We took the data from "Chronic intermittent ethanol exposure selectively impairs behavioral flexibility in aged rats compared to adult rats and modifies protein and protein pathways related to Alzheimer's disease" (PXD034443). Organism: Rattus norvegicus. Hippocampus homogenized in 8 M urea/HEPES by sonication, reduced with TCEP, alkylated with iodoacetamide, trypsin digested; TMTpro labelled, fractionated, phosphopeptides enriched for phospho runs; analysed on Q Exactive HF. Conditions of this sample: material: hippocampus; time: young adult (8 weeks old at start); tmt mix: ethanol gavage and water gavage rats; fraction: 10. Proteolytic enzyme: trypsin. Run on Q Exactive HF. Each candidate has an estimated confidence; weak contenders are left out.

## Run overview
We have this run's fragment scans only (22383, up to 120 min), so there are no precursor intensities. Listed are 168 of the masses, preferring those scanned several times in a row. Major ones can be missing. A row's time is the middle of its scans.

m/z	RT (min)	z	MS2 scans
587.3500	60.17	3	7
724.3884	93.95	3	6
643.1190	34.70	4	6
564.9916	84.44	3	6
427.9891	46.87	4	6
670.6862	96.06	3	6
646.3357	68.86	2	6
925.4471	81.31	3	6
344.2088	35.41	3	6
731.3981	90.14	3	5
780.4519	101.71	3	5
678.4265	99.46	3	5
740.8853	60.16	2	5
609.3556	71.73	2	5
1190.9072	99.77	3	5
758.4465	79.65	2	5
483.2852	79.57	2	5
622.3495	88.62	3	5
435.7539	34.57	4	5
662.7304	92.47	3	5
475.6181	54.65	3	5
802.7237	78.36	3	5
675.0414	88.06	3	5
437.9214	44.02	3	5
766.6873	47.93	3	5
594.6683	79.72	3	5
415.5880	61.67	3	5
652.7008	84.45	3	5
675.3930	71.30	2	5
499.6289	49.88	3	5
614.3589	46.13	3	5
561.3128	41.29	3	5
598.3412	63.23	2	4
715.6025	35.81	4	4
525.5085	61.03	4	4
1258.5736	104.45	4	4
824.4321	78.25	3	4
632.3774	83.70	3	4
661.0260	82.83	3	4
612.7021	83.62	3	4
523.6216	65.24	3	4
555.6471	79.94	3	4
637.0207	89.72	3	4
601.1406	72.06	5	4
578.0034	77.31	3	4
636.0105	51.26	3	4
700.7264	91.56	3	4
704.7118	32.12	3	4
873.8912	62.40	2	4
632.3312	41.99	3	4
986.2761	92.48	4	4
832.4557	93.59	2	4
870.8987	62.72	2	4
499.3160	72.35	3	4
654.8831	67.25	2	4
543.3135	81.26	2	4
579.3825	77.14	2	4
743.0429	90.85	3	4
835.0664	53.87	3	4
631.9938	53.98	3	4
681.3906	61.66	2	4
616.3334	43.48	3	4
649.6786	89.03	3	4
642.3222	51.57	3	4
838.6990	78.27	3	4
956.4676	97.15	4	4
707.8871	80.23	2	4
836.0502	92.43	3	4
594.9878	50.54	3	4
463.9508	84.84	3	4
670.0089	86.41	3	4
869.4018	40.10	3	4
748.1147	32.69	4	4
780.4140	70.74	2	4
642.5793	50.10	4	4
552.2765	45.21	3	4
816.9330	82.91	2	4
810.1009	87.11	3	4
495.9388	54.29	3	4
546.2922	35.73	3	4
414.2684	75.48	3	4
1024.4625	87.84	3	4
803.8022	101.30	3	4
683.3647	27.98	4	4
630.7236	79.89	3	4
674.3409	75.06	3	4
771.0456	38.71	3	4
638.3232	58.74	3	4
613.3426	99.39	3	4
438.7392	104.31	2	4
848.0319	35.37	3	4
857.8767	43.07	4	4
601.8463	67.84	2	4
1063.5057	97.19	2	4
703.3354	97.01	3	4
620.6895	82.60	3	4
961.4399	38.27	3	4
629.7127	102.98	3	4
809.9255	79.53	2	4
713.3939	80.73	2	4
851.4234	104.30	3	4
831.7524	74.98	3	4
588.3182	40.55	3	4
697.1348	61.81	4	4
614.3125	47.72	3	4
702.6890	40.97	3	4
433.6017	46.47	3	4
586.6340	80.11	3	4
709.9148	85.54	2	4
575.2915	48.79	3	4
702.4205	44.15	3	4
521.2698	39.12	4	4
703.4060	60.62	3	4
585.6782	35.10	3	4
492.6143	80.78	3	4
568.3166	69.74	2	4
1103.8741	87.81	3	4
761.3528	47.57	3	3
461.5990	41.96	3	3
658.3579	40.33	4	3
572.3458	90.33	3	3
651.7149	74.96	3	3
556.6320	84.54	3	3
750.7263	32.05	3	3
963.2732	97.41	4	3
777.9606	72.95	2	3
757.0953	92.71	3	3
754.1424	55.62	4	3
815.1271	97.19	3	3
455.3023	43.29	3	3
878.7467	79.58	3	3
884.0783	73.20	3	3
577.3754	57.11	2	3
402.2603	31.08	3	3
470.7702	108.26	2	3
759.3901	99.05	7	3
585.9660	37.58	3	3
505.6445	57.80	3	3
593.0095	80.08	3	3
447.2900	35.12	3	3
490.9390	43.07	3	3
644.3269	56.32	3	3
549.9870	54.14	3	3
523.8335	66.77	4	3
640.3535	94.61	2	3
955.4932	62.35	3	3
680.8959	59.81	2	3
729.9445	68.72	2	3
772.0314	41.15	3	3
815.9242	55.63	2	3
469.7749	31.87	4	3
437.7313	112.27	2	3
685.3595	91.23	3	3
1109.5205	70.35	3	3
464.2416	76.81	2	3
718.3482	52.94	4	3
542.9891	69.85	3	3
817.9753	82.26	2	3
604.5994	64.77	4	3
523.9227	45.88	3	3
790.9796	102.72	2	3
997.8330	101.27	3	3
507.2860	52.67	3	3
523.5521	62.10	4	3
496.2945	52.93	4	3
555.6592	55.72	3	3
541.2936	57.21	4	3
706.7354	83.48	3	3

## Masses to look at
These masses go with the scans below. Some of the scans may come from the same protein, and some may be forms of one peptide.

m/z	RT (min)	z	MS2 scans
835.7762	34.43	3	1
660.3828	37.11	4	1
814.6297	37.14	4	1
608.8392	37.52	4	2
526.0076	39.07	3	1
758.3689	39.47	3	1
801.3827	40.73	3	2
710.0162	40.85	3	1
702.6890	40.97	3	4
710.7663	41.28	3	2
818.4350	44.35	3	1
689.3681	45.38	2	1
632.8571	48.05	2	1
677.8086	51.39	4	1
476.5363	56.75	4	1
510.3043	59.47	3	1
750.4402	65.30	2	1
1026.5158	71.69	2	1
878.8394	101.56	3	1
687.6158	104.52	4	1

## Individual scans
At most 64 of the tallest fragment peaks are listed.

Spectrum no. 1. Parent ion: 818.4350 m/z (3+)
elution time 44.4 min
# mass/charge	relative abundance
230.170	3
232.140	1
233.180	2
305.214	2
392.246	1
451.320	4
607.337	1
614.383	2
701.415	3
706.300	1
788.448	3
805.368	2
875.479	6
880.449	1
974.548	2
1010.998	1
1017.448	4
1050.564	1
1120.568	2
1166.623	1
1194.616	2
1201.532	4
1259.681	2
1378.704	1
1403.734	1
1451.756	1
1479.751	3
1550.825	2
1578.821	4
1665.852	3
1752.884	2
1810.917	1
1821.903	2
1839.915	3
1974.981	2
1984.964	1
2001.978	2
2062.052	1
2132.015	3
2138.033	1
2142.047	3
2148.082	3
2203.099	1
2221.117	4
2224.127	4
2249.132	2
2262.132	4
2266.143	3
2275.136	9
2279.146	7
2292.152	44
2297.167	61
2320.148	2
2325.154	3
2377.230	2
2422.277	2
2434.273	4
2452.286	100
Candidates, best first:
#1 [+304.2071]-SQSWSR[+14.0157]GSPSTVSSSYK[+304.2071]	tentative
Source protein: Neurofilament medium polypeptide (Nefm, P12839), if the peptide is right
Identified fragments:
mz,ion
875.479,y5
451.320,y1
1578.821,b12
1839.915,b15
1479.751,b11
1665.852,b13
788.448,y4
701.415,y3
1259.681,y9
614.383,y2
1752.884,b14
1194.616,b8
1550.825,a12
1821.903,b15-18
305.214,whole tag
974.548,y6
2062.052,y16
1451.756,a11
392.246,b1
880.449,b5
1378.704,b10
1166.623,a8
607.337,b3
1984.964,b16-18
1050.564,b6
1403.734,y11

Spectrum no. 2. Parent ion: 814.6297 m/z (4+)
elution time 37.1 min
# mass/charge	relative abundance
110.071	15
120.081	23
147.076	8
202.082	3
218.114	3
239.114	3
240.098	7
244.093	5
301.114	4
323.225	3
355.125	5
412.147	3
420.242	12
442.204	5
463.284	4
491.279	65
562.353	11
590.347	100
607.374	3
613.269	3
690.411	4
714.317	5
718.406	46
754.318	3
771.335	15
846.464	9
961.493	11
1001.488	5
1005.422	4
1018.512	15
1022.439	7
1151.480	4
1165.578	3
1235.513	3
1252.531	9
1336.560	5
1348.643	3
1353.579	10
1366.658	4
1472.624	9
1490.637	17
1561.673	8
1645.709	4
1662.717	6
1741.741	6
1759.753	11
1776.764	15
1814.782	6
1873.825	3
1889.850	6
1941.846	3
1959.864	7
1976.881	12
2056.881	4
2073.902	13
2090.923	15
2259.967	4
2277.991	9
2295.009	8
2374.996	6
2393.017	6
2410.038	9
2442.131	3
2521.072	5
Candidates, best first:
#1 [+304.2071]-DAVQQDGFNSLNTAHTTENHGTGNHSAQ	firm
Source protein: Serine/threonine-protein phosphatase 2B catalytic subunit beta isoform (Ppp3cb, P20651)
Identified fragments:
mz,ion
590.347,b3
491.279,b2
718.406,b4
120.081,imm(F)
1490.637,y14
771.335,y8
1776.764,y17
110.071,imm(H)
2090.923,y20
1018.512,b7
2073.902,y20-17
420.242,b1
1976.881,y19
961.493,b6
562.353,a3
1759.753,y17-17
1353.579,y13
2277.991,y22-17
846.464,b5
1472.624,y14-18
1252.531,y12
2410.038,y23
2295.009,y22
1561.673,y15
147.076,y1
1022.439,y10
1959.864,y19-17
2393.017,y23-17
1662.717,y16
1889.850,y18
1001.488,b7-17
2521.072,y24-17
1336.560,y13-17
714.317,y7
244.093,int. QD
442.204,y4
463.284,a2
1005.422,y10-17
690.411,a4
1645.709,y16-17
301.114,int. QDG
1366.658,b10
1151.480,y11
218.114,y2
613.269,y6
202.082,int. NS
1165.578,b8
1235.513,y12-17
754.318,y8-17
1348.643,b10-18
239.114,int. HT

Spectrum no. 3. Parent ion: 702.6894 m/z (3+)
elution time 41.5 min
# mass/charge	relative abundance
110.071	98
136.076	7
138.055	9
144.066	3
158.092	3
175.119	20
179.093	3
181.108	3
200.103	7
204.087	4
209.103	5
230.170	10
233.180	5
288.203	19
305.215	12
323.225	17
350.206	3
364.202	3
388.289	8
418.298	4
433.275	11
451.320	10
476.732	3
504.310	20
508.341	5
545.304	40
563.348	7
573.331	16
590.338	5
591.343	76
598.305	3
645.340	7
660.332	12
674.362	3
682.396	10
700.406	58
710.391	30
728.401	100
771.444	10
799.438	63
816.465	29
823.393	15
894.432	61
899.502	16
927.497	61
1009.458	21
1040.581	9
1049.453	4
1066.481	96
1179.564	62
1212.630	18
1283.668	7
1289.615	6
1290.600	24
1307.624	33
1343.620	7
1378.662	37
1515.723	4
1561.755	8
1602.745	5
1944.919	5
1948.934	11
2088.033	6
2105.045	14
Candidates, best first:
#1 [+304.2071]-QASHAQLGDAYDQEIR	firm
Source protein: Neurofilament medium polypeptide (Nefm, P12839)
Identified fragments:
mz,ion
728.401,b4
110.071,imm(H)
1066.481,y9
591.343,b3
799.438,b5
1179.564,y10
894.432,y7
927.497,b6
700.406,a4
545.304,y4
1378.662,y12
1307.624,y11
710.391,b4-18
1290.600,y11-17
1009.458,y8
504.310,b2
175.119,y1
288.203,y2
1212.630,b9
573.331,b3-18
899.502,a6
823.393,y6
660.332,y5
305.215,whole tag
433.275,b1
771.444,a5
1040.581,b7
1561.755,b12
563.348,a3
1283.668,b10
136.076,imm(Y)
200.103,int. AQ
1289.615,y11-18
209.103,int. HA
1602.745,y14
1049.453,y9-17
1515.723,y13
158.092,y1-17
181.108,int. HA-28
598.305,b9-17^2

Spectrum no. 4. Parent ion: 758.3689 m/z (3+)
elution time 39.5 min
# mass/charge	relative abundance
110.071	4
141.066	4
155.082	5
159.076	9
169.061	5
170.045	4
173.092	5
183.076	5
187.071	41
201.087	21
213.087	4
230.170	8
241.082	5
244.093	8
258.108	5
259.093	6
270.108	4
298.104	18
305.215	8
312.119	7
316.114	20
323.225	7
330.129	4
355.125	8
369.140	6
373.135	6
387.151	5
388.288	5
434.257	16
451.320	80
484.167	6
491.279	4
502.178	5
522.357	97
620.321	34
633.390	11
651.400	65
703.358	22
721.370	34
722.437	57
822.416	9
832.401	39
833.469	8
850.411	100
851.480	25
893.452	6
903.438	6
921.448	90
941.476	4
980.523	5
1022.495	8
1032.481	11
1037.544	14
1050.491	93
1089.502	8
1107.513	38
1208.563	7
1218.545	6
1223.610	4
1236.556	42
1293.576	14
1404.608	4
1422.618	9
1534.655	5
Candidates, best first:
#1 [+304.2071]-EGETEAEGEGEEAEAK[+304.2071]	firm
Source protein: Neurofilament medium polypeptide (Nefm, P12839)
Identified fragments:
mz,ion
850.411,b5
522.357,y2
1050.491,b7
921.448,b6
451.320,y1
651.400,y3
722.437,y4
1236.556,b9
187.071,int. GE
832.401,b5-18
1107.513,b8
620.321,b3
721.370,b4
851.480,y5
703.358,b4-18
201.087,int. EA
316.114,int. EGE
298.104,int. EGE-18
434.257,b1
1037.544,y7
1293.576,b10
1032.481,b7-18
633.390,y3-18
159.076,int. GE-28
1422.618,b11
822.416,a5
305.215,whole tag
1022.495,a7
1089.502,b8-18
244.093,int. GEG
833.469,y5-18
312.119,int. EAE-18
1208.563,a9
903.438,b6-18
373.135,int. EGEG
259.093,int. EE
1218.545,b9-18
893.452,a6
258.108,int. AEG
173.092,int. EA-28
169.061,int. GE-18
183.076,int. EA-18
241.082,int. EE-18
387.151,int. EAEG
980.523,y6
1404.608,b11-18
330.129,int. EAE
1223.610,y9
491.279,b2

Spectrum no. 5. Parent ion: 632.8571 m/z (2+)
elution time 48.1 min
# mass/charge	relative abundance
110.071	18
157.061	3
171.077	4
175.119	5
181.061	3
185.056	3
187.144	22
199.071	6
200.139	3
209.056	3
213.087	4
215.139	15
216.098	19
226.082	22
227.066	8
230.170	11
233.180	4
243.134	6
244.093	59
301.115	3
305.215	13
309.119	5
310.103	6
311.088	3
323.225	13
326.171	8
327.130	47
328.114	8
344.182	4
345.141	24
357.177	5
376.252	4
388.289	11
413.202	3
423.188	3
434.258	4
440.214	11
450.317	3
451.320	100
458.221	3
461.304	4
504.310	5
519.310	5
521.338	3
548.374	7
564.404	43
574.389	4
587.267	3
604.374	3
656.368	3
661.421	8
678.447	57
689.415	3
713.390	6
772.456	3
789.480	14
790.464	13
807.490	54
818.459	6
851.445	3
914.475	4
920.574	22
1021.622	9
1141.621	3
Candidates, best first:
#1 NETLENLK[+304.2071]	firm
Source protein: Phosphoinositide phospholipase C (Plcl2, F1M324)
Identified fragments:
mz,ion
451.320,y1
244.093,b2
678.447,y3
807.490,y4
327.130,b3-18
564.404,y2
345.141,b3
226.082,b2-18
920.574,y5
187.144,int. TL-28
216.098,a2
215.139,int. TL
789.480,y4-18
305.215,whole tag
790.464,y4-17
440.214,b4-18
1021.622,y6
328.114,b3-17
661.421,y3-17
227.066,b2-17
326.171,int. ETL-18
243.134,int. LE
357.177,int. LEN
344.182,int. ETL
458.221,b4
587.267,b5

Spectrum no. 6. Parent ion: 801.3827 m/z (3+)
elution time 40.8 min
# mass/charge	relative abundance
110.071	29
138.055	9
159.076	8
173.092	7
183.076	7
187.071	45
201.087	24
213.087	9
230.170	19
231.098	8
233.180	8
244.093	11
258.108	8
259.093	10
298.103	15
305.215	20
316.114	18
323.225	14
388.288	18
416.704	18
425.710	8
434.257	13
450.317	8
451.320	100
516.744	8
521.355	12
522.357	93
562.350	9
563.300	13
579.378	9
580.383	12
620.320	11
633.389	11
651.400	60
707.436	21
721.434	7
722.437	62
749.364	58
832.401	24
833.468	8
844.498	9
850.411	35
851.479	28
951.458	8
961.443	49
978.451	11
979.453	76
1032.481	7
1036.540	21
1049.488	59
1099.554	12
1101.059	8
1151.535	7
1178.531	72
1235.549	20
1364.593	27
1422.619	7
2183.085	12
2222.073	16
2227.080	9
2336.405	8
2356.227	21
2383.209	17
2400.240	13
Relative to scan 4, the neutral mass is about 129.04 Da heavier. Recurring here: scan 4's b1, y1, y2, y3, y4 and y5. Shifted by that mass: that scan's b2 to 620.320 (b3 here), b3 to 749.364 (b4 here), b4 to 850.411 (b5 here), b5 to 979.453 (b6 here), b10 to 1422.619 (b11 here).
Candidates, best first:
#1 [+304.2071]-EEGETEAEGEGEEAEAK[+304.2071]	firm
Source protein: Neurofilament medium polypeptide (Nefm, P12839)
Identified fragments:
mz,ion
451.320,y1
522.357,y2
979.453,b6
722.437,y4
651.400,y3
749.364,b4
961.443,b6-18
187.071,int. EG
850.411,b5
851.479,y5
201.087,int. EA
832.401,b5-18
305.215,whole tag
316.114,int. EGE
298.103,int. EGE-18
563.300,b2
434.257,b1
633.389,y3-18
620.320,b3
244.093,int. GEG
259.093,int. EE
213.087,int. ET-18
159.076,int. EG-28
258.108,int. AEG
231.098,int. ET
833.468,y5-18
951.458,a6
1032.481,b7-18
183.076,int. EA-18
1422.619,b11
173.092,int. EA-28

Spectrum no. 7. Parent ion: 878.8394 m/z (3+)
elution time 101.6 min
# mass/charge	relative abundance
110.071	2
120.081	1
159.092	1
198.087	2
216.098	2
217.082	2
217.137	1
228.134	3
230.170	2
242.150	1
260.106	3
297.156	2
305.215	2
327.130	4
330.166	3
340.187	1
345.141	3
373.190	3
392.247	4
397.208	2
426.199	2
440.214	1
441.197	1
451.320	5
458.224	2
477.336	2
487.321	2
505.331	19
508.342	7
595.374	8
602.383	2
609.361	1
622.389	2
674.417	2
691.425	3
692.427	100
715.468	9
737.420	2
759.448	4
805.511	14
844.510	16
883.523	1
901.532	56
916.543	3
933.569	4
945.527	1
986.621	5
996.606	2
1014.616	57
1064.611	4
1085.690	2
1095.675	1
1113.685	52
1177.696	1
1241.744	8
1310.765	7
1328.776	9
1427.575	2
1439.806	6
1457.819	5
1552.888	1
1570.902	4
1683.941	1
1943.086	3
Candidates, best first:
#1 [+304.2071]-SIPLEGLVQSELMQLPSGK[+304.2071]	firm
Source protein: Phenylalanine--tRNA ligase alpha subunit (Farsa, Q505J8)
Identified fragments:
mz,ion
692.427,y4
1014.616,b7
901.532,b6
1113.685,b8
505.331,b2
844.510,b5
805.511,y5
715.468,b4
1328.776,b10
1241.744,b9
595.374,y3
1310.765,b10-18
508.342,y2
1439.806,b11-18
1457.819,b11
451.320,y1
986.621,a7
933.569,y6
1064.611,y7
392.247,b1
327.130,int. QSE-18
1570.902,b12
260.106,int. MQ
916.543,y6-17
228.134,int. VQ
345.141,int. QSE
1943.086,b15
330.166,int. SEL
373.190,int. LMQ
674.417,y4-18
602.383,b3
198.087,int. QS-18
458.224,int. QSEL
216.098,int. QS
217.082,int. SE
1085.690,a8
487.321,b2-18
477.336,a2
397.208,int. PLEG
305.215,whole tag
996.606,b7-18
1177.696,y8
1095.675,b8-18
883.523,b6-18
609.361,int. PLEGLV
1683.941,b13-18
340.187,int. PLE
1552.888,b12-18
242.150,int. QL

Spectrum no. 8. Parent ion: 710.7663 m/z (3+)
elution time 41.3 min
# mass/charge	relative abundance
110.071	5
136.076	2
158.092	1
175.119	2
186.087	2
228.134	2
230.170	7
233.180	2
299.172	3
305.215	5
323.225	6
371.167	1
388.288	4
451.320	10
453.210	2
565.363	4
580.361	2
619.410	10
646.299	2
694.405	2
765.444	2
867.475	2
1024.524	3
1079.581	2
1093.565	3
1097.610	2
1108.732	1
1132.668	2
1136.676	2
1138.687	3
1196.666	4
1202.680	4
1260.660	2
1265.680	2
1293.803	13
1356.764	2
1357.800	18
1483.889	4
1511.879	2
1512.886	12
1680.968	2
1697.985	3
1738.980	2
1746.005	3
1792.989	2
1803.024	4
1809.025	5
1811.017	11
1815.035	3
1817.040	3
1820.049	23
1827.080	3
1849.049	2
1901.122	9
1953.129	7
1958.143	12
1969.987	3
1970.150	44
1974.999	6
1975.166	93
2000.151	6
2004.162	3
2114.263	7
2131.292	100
Candidates, best first:
#1 [+304.2071]-RFEEGVGK[+304.2071]PAK[+304.2071]	good
Source protein: Exocyst complex component 8 (Exoc8, O54924)
Identified fragments:
mz,ion
451.320,y1
619.410,y3
305.215,whole tag
1483.889,a8
1079.581,b7
1511.879,b8
1108.732,y5

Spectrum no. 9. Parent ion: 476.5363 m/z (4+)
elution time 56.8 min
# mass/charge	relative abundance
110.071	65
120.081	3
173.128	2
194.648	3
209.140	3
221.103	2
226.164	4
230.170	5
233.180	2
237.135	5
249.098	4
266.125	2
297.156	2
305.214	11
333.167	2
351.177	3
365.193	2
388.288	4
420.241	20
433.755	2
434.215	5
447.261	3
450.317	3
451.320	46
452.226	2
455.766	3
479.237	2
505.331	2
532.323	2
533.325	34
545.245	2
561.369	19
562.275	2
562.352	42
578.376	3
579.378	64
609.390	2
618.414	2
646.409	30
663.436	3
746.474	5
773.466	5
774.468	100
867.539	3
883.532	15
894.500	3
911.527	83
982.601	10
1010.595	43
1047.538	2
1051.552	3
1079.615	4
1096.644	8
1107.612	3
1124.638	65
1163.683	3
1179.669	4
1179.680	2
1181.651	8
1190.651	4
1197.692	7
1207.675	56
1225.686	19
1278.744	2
Candidates, best first:
#1 [+304.2071]-DLLQHVNTVQK[+304.2071]	firm
Source protein: Monoglyceride lipase (Mgll, Q8R431)
Identified fragments:
mz,ion
774.468,b4
911.527,b5
1124.638,b7
110.071,imm(H)
579.378,y2
1207.675,b8-18
451.320,y1
1010.595,b6
562.352,y2-17
533.325,b2
646.409,b3
420.241,b1
1225.686,b8
561.369,y2-18
883.532,a5
305.214,whole tag
982.601,a6
1096.644,a7
1197.692,a8
746.474,a4
237.135,int. HV
226.164,y1^2
351.177,int. HVN
894.500,b5-17
209.140,int. HV-28
1107.612,b7-17
447.261,b5-18^2
365.193,int. QHV
618.414,a3
266.125,int. QH
505.331,a2
452.226,int. HVNT
479.237,int. QHVN

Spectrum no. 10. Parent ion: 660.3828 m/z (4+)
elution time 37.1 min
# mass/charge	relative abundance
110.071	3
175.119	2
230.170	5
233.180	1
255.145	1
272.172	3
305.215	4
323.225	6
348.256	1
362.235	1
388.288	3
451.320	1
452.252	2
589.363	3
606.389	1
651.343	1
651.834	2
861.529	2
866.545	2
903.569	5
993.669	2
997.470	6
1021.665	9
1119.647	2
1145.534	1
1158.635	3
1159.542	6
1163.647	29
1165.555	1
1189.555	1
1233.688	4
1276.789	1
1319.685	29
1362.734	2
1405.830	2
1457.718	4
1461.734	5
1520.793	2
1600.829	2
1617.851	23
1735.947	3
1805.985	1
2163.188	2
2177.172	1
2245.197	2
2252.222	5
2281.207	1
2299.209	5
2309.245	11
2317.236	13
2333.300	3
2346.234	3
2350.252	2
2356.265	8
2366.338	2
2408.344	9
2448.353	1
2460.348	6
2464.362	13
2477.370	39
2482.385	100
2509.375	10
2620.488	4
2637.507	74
Candidates, best first:
#1 [+304.2071]-GLNK[+304.2071]PGTENSEAQK[+304.2071]PR	firm
Source protein: Phosphoinositide phospholipase C (Plcl2, F1M324)
Identified fragments:
mz,ion
1617.851,y12
1021.665,b4
903.569,y5
305.215,whole tag
1233.688,y8
272.172,y2
589.363,b3
1735.947,b11
1119.647,y7
1405.830,b8
175.119,y1
1520.793,y11
1600.829,y12-17
993.669,a4
1362.734,y9
255.145,y2-17
1276.789,b7
362.235,b1

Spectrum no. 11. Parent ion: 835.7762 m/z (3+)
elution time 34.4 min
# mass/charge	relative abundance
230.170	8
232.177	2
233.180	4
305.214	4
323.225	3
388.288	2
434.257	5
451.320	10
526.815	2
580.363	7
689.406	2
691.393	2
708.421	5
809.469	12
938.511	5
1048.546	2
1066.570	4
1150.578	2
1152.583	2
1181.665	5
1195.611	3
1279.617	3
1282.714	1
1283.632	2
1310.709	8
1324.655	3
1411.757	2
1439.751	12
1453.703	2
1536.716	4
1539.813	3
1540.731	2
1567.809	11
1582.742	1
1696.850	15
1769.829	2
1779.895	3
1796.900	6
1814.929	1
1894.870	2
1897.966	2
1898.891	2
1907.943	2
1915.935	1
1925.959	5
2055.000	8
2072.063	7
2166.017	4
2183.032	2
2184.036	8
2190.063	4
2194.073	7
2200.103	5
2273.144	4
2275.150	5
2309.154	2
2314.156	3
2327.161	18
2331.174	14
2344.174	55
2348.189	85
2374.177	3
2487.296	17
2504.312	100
Candidates, best first:
#1 [+304.2071]-EGK[+304.2071]EEEEQETQEK[+304.2071]	firm
Source protein: Neurofilament medium polypeptide (Nefm, P12839)
Identified fragments:
mz,ion
1696.850,b9
1439.751,b7
809.469,y4
1567.809,b8
451.320,y1
1310.709,b6
2055.000,b12
580.363,y2
2072.063,y12
434.257,b1
938.511,y5
708.421,y3
1925.959,b11
1181.665,b5
305.214,whole tag
1066.570,y6
1539.813,a8
1779.895,b10-18
1195.611,y7
1324.655,y8
691.393,y3-17
526.815,b4^2
1411.757,a7
1907.943,b11-18
1897.966,a11
1453.703,y9
1582.742,y10
1282.714,a6

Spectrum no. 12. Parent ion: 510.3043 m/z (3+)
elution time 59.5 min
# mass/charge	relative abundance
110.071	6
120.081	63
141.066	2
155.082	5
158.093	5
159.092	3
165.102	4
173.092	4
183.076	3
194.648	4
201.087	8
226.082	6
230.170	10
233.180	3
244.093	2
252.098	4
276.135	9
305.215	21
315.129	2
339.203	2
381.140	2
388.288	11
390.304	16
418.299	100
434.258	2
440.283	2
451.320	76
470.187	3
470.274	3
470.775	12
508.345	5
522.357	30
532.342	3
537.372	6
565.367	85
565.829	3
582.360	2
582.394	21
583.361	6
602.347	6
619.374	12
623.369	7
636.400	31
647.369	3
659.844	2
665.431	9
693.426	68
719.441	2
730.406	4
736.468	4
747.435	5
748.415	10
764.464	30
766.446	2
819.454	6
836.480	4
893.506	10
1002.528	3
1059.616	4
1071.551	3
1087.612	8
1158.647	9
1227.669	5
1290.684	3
Candidates, best first:
#1 [+304.2071]-IFQAENAK[+304.2071]	firm
Source protein: Exocyst complex component 8 (Exoc8, O54924)
Identified fragments:
mz,ion
418.299,b1
565.367,b2
451.320,y1
693.426,b3
120.081,imm(F)
636.400,y3
522.357,y2
764.464,b4
305.215,whole tag
390.304,a1
619.374,y3-17
748.415,y4-17
893.506,b5
665.431,a3
276.135,int. FQ
201.087,int. AE
226.082,int. EN-18
819.454,y5-17
537.372,a2
747.435,b4-17
736.468,a4
173.092,int. AE-28
836.480,y5
183.076,int. AE-18
244.093,int. EN
315.129,int. AEN

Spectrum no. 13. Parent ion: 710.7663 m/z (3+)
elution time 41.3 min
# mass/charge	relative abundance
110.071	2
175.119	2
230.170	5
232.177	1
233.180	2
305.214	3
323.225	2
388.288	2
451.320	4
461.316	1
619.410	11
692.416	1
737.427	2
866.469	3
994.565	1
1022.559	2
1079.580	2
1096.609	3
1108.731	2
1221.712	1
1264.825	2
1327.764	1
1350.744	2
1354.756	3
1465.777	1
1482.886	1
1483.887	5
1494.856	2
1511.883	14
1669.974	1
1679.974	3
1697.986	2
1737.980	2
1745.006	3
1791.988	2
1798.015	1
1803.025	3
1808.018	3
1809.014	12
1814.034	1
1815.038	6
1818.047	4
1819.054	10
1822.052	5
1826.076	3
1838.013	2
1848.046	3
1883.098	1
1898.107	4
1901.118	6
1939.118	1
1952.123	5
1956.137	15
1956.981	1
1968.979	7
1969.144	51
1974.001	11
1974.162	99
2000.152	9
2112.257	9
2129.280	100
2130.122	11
The same precursor as scan 8 and at about the same time. Recurring here: that scan's b7, b8, y1, y3 and y5.
Candidates, best first:
#1 [+304.2071]-RFEEGVGK[+304.2071]PAK[+304.2071]	good
Source protein: Exocyst complex component 8 (Exoc8, O54924)
Identified fragments:
mz,ion
1511.883,b8
619.410,y3
1483.887,a8
451.320,y1
866.469,b4
305.214,whole tag
1679.974,b10
1079.580,b7
737.427,b3
1022.559,b6
1108.731,y5
1494.856,b8-17
1264.825,y7
994.565,a6
1669.974,y10
461.316,b1

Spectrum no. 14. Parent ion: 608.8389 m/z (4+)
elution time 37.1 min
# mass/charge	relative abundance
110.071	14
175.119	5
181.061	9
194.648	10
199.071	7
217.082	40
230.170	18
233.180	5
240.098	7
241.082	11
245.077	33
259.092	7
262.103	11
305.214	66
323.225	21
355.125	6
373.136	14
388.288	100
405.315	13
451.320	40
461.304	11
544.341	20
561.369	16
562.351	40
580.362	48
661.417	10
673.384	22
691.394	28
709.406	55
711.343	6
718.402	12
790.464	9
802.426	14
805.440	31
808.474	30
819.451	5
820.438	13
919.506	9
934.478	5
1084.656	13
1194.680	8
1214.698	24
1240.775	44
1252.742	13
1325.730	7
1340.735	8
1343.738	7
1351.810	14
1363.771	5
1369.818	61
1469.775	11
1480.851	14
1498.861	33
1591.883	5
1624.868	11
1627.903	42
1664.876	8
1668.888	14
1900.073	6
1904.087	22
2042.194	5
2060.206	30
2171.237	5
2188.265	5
Candidates, best first:
#1 DEQK[+304.2071]EEEK[+304.2071]VEEK[+304.2071]	firm
Source protein: Neurofilament medium polypeptide (Nefm, P12839)
Identified fragments:
mz,ion
305.214,whole tag
1369.818,y6
709.406,y3
580.362,y2
1240.775,y5
1627.903,y8
451.320,y1
217.082,a2
562.351,y2-18
245.077,b2
1498.861,y7
805.440,b4
2060.206,y9
808.474,y4
691.394,y3-18
561.369,int. QK[+304.2071]
373.136,b3
1351.810,y6-18
1480.851,y7-18
820.438,int. K[+304.2071]EEE
241.082,int. EE-18
1624.868,b8
661.417,int. EK[+304.2071]V
790.464,y4-18
259.092,int. EE
355.125,b3-18
2171.237,y10-17
2042.194,y9-18
819.451,int. EQK[+304.2071]E
2188.265,y10
934.478,b5

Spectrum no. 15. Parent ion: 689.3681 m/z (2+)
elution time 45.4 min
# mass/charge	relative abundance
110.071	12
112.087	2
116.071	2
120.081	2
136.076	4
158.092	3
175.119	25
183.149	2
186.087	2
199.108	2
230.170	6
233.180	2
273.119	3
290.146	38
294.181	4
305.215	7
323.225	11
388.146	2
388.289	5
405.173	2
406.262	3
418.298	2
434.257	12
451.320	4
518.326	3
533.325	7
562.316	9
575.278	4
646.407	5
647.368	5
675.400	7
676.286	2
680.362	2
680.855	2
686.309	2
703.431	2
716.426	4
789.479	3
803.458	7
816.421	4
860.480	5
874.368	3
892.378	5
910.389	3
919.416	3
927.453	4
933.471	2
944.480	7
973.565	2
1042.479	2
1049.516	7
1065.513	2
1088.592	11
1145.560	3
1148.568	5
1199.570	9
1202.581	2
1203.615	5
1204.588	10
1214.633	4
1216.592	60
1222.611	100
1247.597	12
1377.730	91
Candidates, best first:
#1 [+304.2071]-EQLQGLN[+0.9840]DR	firm
Source protein: Neurofilament medium polypeptide (Nefm, P12839) (or a close relative)
Identified fragments:
mz,ion
1377.730,p
290.146,y2
175.119,y1
434.257,b1
1088.592,b7
562.316,b2
944.480,y8
675.400,b3
803.458,b4
305.215,whole tag
1203.615,b8
860.480,b5
927.453,y8-17
575.278,y5
816.421,y7
273.119,y2-17
158.092,y1-17
406.262,a1
388.146,y3-17
405.173,y3
112.087,imm(R-17)
680.855,p-17^2
973.565,b6
680.362,p-18^2
686.309,y6-17

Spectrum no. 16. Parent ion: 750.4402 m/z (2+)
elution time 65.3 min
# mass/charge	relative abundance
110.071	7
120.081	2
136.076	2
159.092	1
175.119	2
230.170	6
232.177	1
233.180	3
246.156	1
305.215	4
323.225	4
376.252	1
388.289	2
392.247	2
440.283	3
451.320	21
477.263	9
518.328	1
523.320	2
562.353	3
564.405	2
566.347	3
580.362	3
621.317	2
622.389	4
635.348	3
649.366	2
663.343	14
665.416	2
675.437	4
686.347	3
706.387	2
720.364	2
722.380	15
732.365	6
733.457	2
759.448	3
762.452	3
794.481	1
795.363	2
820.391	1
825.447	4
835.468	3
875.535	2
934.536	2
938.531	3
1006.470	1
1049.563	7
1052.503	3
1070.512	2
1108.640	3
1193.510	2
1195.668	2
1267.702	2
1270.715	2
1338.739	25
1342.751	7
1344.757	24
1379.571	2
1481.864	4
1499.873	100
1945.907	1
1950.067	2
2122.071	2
Candidates, best first:
#1 [+304.2071]-SGLLC[+57.0215]VDK[+304.2071]	firm
Source protein: Thyroid hormone receptor alpha (Thra, P63059)
Identified fragments:
mz,ion
1499.873,p
451.320,y1
1049.563,b7
305.215,whole tag
825.447,y4
675.437,b4
562.353,b3
835.468,b5
566.347,y2
938.531,y5
1108.640,y7
934.536,b6
392.247,b1
665.416,y3

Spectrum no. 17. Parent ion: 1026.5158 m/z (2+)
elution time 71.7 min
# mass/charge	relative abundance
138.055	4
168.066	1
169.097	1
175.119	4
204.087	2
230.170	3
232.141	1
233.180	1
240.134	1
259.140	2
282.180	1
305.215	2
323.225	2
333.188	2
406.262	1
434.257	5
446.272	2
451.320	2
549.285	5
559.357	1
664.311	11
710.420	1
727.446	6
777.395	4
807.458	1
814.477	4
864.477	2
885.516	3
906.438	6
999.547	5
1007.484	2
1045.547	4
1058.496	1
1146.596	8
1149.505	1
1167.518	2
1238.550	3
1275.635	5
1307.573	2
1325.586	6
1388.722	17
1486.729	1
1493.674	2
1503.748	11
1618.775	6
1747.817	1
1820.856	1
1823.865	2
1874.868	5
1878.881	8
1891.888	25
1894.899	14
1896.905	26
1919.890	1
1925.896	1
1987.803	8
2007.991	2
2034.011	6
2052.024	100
Candidates, best first:
#1 [+304.2071]-EDDLETC[+57.0215]ASPALLTGR	firm
Source protein: Leucine-rich repeat and fibronectin type-III domain-containing protein 5 (Lrfn5, D4A1J9)
Identified fragments:
mz,ion
2052.024,p
1388.722,y13
664.311,b3
1503.748,y14
1146.596,y11
906.438,b5
727.446,y7
1618.775,y15
1325.586,b9
549.285,b2
434.257,b1
1275.635,y12
1045.547,y10
777.395,b4
175.119,y1
814.477,y8
1238.550,b8
885.516,y9
1007.484,b6
305.215,whole tag
1167.518,b7
1493.674,b11
333.188,y3
446.272,y4
1307.573,b9-18
1149.505,b7-18
406.262,a1
710.420,y7-17
559.357,y5
282.180,int. PAL
232.141,y2
1486.729,y14-17

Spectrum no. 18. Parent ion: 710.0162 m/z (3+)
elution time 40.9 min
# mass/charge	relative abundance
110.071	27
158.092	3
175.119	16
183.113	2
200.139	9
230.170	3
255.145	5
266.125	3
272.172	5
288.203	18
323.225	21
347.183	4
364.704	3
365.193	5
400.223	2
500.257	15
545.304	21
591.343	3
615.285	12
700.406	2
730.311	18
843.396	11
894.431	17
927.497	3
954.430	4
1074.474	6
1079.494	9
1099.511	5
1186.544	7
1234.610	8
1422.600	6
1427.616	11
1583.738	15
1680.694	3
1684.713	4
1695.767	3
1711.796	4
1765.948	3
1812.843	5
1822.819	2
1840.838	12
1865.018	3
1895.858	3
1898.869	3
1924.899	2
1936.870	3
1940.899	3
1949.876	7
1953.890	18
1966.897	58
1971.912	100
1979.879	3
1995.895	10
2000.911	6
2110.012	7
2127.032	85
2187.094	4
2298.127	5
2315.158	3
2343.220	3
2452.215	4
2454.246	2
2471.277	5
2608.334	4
Compared with scan 3, the neutral mass is about 21.98 Da heavier. The peaks in common include that scan's b3, b6, y1, y2, y4 and y7. Shifted by that mass: scan 3's b9 to 1234.610, b12 to 1583.738.
Candidates, best first:
#1 [+304.2071]-QASHAQLGDAYDQEIR with a sodium ion in place of a proton (+21.982 Da); the site is not settled	good
Source protein: Neurofilament medium polypeptide (Nefm, P12839)
Identified fragments:
mz,ion
110.071,imm(H)
545.304,y4
288.203,y2
894.431,y7
175.119,y1
1583.738,b12
1840.838,b14
1234.610,b9
1812.843,a14
1711.796,b13
591.343,b3
364.704,b4^2
927.497,b6
1695.767,y15
158.092,y1-17
400.223,b5^2
1822.819,b14-18

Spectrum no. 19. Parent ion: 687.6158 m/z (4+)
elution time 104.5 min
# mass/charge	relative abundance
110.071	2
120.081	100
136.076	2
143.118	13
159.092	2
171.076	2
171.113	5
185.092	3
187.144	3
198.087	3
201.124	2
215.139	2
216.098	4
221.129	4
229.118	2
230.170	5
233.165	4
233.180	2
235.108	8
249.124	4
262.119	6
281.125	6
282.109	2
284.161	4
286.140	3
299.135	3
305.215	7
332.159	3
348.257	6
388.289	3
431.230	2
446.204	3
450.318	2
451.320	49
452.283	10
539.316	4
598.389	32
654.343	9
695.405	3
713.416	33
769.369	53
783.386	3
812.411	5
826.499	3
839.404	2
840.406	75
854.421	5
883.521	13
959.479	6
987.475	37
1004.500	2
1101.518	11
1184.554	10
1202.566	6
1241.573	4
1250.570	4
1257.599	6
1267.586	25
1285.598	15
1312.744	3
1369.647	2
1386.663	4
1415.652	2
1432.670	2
Candidates, best first:
#1 [+304.2071]-FSDDAFNTTFISTIGIDFK[+304.2071]	firm
Source protein: a variant or close relative of Ras-related protein Rab-10 (Rab10, P35281)
Identified fragments:
mz,ion
120.081,imm(F)
840.406,b5
769.369,b4
451.320,y1
987.475,b6
713.416,y3
598.389,y2
1285.598,b9-18
143.118,int. IG-28
883.521,y5
1101.518,b7
452.283,b1
1184.554,b8-18
654.343,b3
305.215,whole tag
959.479,a6
262.119,int. FN
1202.566,b8
171.113,int. IG
812.411,a5
539.316,b2
249.124,int. TF
221.129,int. TF-28
216.098,int. NT
826.499,y4
187.144,int. TI-28
198.087,int. NT-18
286.140,int. GID
695.405,y3-18
1432.670,b10-18
229.118,int. ID
201.124,int. IS
215.139,int. TI

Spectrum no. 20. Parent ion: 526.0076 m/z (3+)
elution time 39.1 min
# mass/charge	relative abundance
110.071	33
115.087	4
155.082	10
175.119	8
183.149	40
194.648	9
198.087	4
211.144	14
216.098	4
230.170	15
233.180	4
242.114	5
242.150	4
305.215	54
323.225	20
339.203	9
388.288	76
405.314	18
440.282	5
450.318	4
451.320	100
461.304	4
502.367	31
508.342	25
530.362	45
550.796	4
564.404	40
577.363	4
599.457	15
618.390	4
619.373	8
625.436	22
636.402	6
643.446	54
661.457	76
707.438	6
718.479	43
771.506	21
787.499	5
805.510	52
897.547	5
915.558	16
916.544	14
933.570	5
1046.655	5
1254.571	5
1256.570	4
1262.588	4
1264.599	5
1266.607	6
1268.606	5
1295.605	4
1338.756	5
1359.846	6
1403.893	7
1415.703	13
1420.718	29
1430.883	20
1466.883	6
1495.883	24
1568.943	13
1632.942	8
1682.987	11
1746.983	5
Candidates, best first:
#1 K[+304.2071]PIQSGPLK[+304.2071]	good
Source protein: MICOS complex subunit Mic60 (Immt, Q3KR86)
Identified fragments:
mz,ion
451.320,y1
661.457,y3
643.446,b3
305.215,whole tag
805.510,y5
530.362,b2
718.479,y4
183.149,int. PI-28
564.404,y2
502.367,a2
625.436,b3-18
771.506,b4
405.314,a1
915.558,b6
916.544,y6-17
211.144,int. PI
155.082,int. GP
339.203,int. PIQ
933.570,y6
787.499,y5-18
897.547,b6-18
242.114,int. SGP
1046.655,y7
216.098,int. QS
198.087,int. QS-18
242.150,int. IQ

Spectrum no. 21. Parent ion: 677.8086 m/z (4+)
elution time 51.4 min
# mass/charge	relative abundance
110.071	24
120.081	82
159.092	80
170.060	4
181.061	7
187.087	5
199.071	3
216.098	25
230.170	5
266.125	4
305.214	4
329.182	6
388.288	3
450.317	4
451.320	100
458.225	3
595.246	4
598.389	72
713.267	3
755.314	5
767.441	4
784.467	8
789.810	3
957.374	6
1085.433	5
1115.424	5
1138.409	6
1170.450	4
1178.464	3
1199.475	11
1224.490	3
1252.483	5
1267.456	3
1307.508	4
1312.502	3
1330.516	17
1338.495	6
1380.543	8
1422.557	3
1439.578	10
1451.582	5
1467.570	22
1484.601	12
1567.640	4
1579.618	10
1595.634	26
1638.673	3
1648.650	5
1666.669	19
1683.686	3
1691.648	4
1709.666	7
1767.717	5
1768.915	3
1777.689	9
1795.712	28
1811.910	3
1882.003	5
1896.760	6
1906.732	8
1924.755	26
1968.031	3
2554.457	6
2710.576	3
Candidates, best first:
#1 SQLEC[+57.0215]HSDQNMHQAEEWFK[+304.2071]	firm
Source protein: Neurofilament medium polypeptide (Nefm, P12839)
Identified fragments:
mz,ion
451.320,y1
120.081,imm(F)
159.092,imm(W)
598.389,y2
1795.712,b15
1924.755,b16
1595.634,b13
216.098,b2
110.071,imm(H)
1467.570,b12
1666.669,b14
1330.516,b11
1199.475,b10
1439.578,a12
1777.689,b15-18
1906.732,b16-18
784.467,y3
957.374,b8
1896.760,a16
329.182,b3
1767.717,a15
1648.650,b14-18
755.314,b6
1085.433,b9
305.214,whole tag
266.125,int. HQ
767.441,y3-17
1567.640,a13
789.810,b13-17^2
199.071,b2-17
458.225,b4
1312.502,b11-18
1638.673,a14

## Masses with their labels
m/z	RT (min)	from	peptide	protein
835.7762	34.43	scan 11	[+304.2071]-EGK[+304.2071]EEEEQETQEK[+304.2071]	Nefm
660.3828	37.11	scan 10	[+304.2071]-GLNK[+304.2071]PGTENSEAQK[+304.2071]PR	Plcl2
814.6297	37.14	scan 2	[+304.2071]-DAVQQDGFNSLNTAHTTENHGTGNHSAQ	Ppp3cb
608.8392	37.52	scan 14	DEQK[+304.2071]EEEK[+304.2071]VEEK[+304.2071]	Nefm
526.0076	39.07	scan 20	K[+304.2071]PIQSGPLK[+304.2071]	Immt
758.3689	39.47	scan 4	[+304.2071]-EGETEAEGEGEEAEAK[+304.2071]	Nefm
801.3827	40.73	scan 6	[+304.2071]-EEGETEAEGEGEEAEAK[+304.2071]	Nefm
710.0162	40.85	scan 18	[+304.2071]-QASHAQLGDAYDQEIR + a sodium ion in place of a proton (+21.982 Da) (site open)	Nefm
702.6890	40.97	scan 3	[+304.2071]-QASHAQLGDAYDQEIR	Nefm
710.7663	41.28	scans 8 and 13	[+304.2071]-RFEEGVGK[+304.2071]PAK[+304.2071]	Exoc8
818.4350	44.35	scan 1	[+304.2071]-SQSWSR[+14.0157]GSPSTVSSSYK[+304.2071] (only a guess)	Nefm, if the peptide is right
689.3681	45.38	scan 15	[+304.2071]-EQLQGLN[+0.9840]DR	Nefm (or a close relative)
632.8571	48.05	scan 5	NETLENLK[+304.2071]	Plcl2
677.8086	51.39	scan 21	SQLEC[+57.0215]HSDQNMHQAEEWFK[+304.2071]	Nefm
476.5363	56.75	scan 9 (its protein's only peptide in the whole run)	[+304.2071]-DLLQHVNTVQK[+304.2071]	Mgll (rests on one peptide)
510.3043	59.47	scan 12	[+304.2071]-IFQAENAK[+304.2071]	Exoc8
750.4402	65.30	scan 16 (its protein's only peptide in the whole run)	[+304.2071]-SGLLC[+57.0215]VDK[+304.2071]	Thra (rests on one peptide)
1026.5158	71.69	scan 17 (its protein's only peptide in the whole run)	[+304.2071]-EDDLETC[+57.0215]ASPALLTGR	Lrfn5 (rests on one peptide)
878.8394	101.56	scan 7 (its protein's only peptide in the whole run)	[+304.2071]-SIPLEGLVQSELMQLPSGK[+304.2071]	Farsa (rests on one peptide)
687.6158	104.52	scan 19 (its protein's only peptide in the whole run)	[+304.2071]-FSDDAFNTTFISTIGIDFK[+304.2071]	a variant or close relative of Rab10 (rests on one peptide)

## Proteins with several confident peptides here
- Scans 3, 4, 6, 11, 14, 15, 18 and 21: 7 peptides of Neurofilament medium polypeptide (Nefm, P12839). These scans cover residues 102-110, 139-154, 274-292, 560-576, 625-636 and 737-749 of its 846 residues. 1 of the peptides could also come from a close relative. Scan 1 may belong here too.
- Scans 5 and 10: 2 peptides of Phosphoinositide phospholipase C (Plcl2, F1M324). These scans cover residues 1080-1087 and 1097-1112 of its 1128 residues.
- Scans 8, 12 and 13: 2 peptides of Exocyst complex component 8 (Exoc8, O54924). These scans cover residues 252-259 and 683-693 of its 716 residues.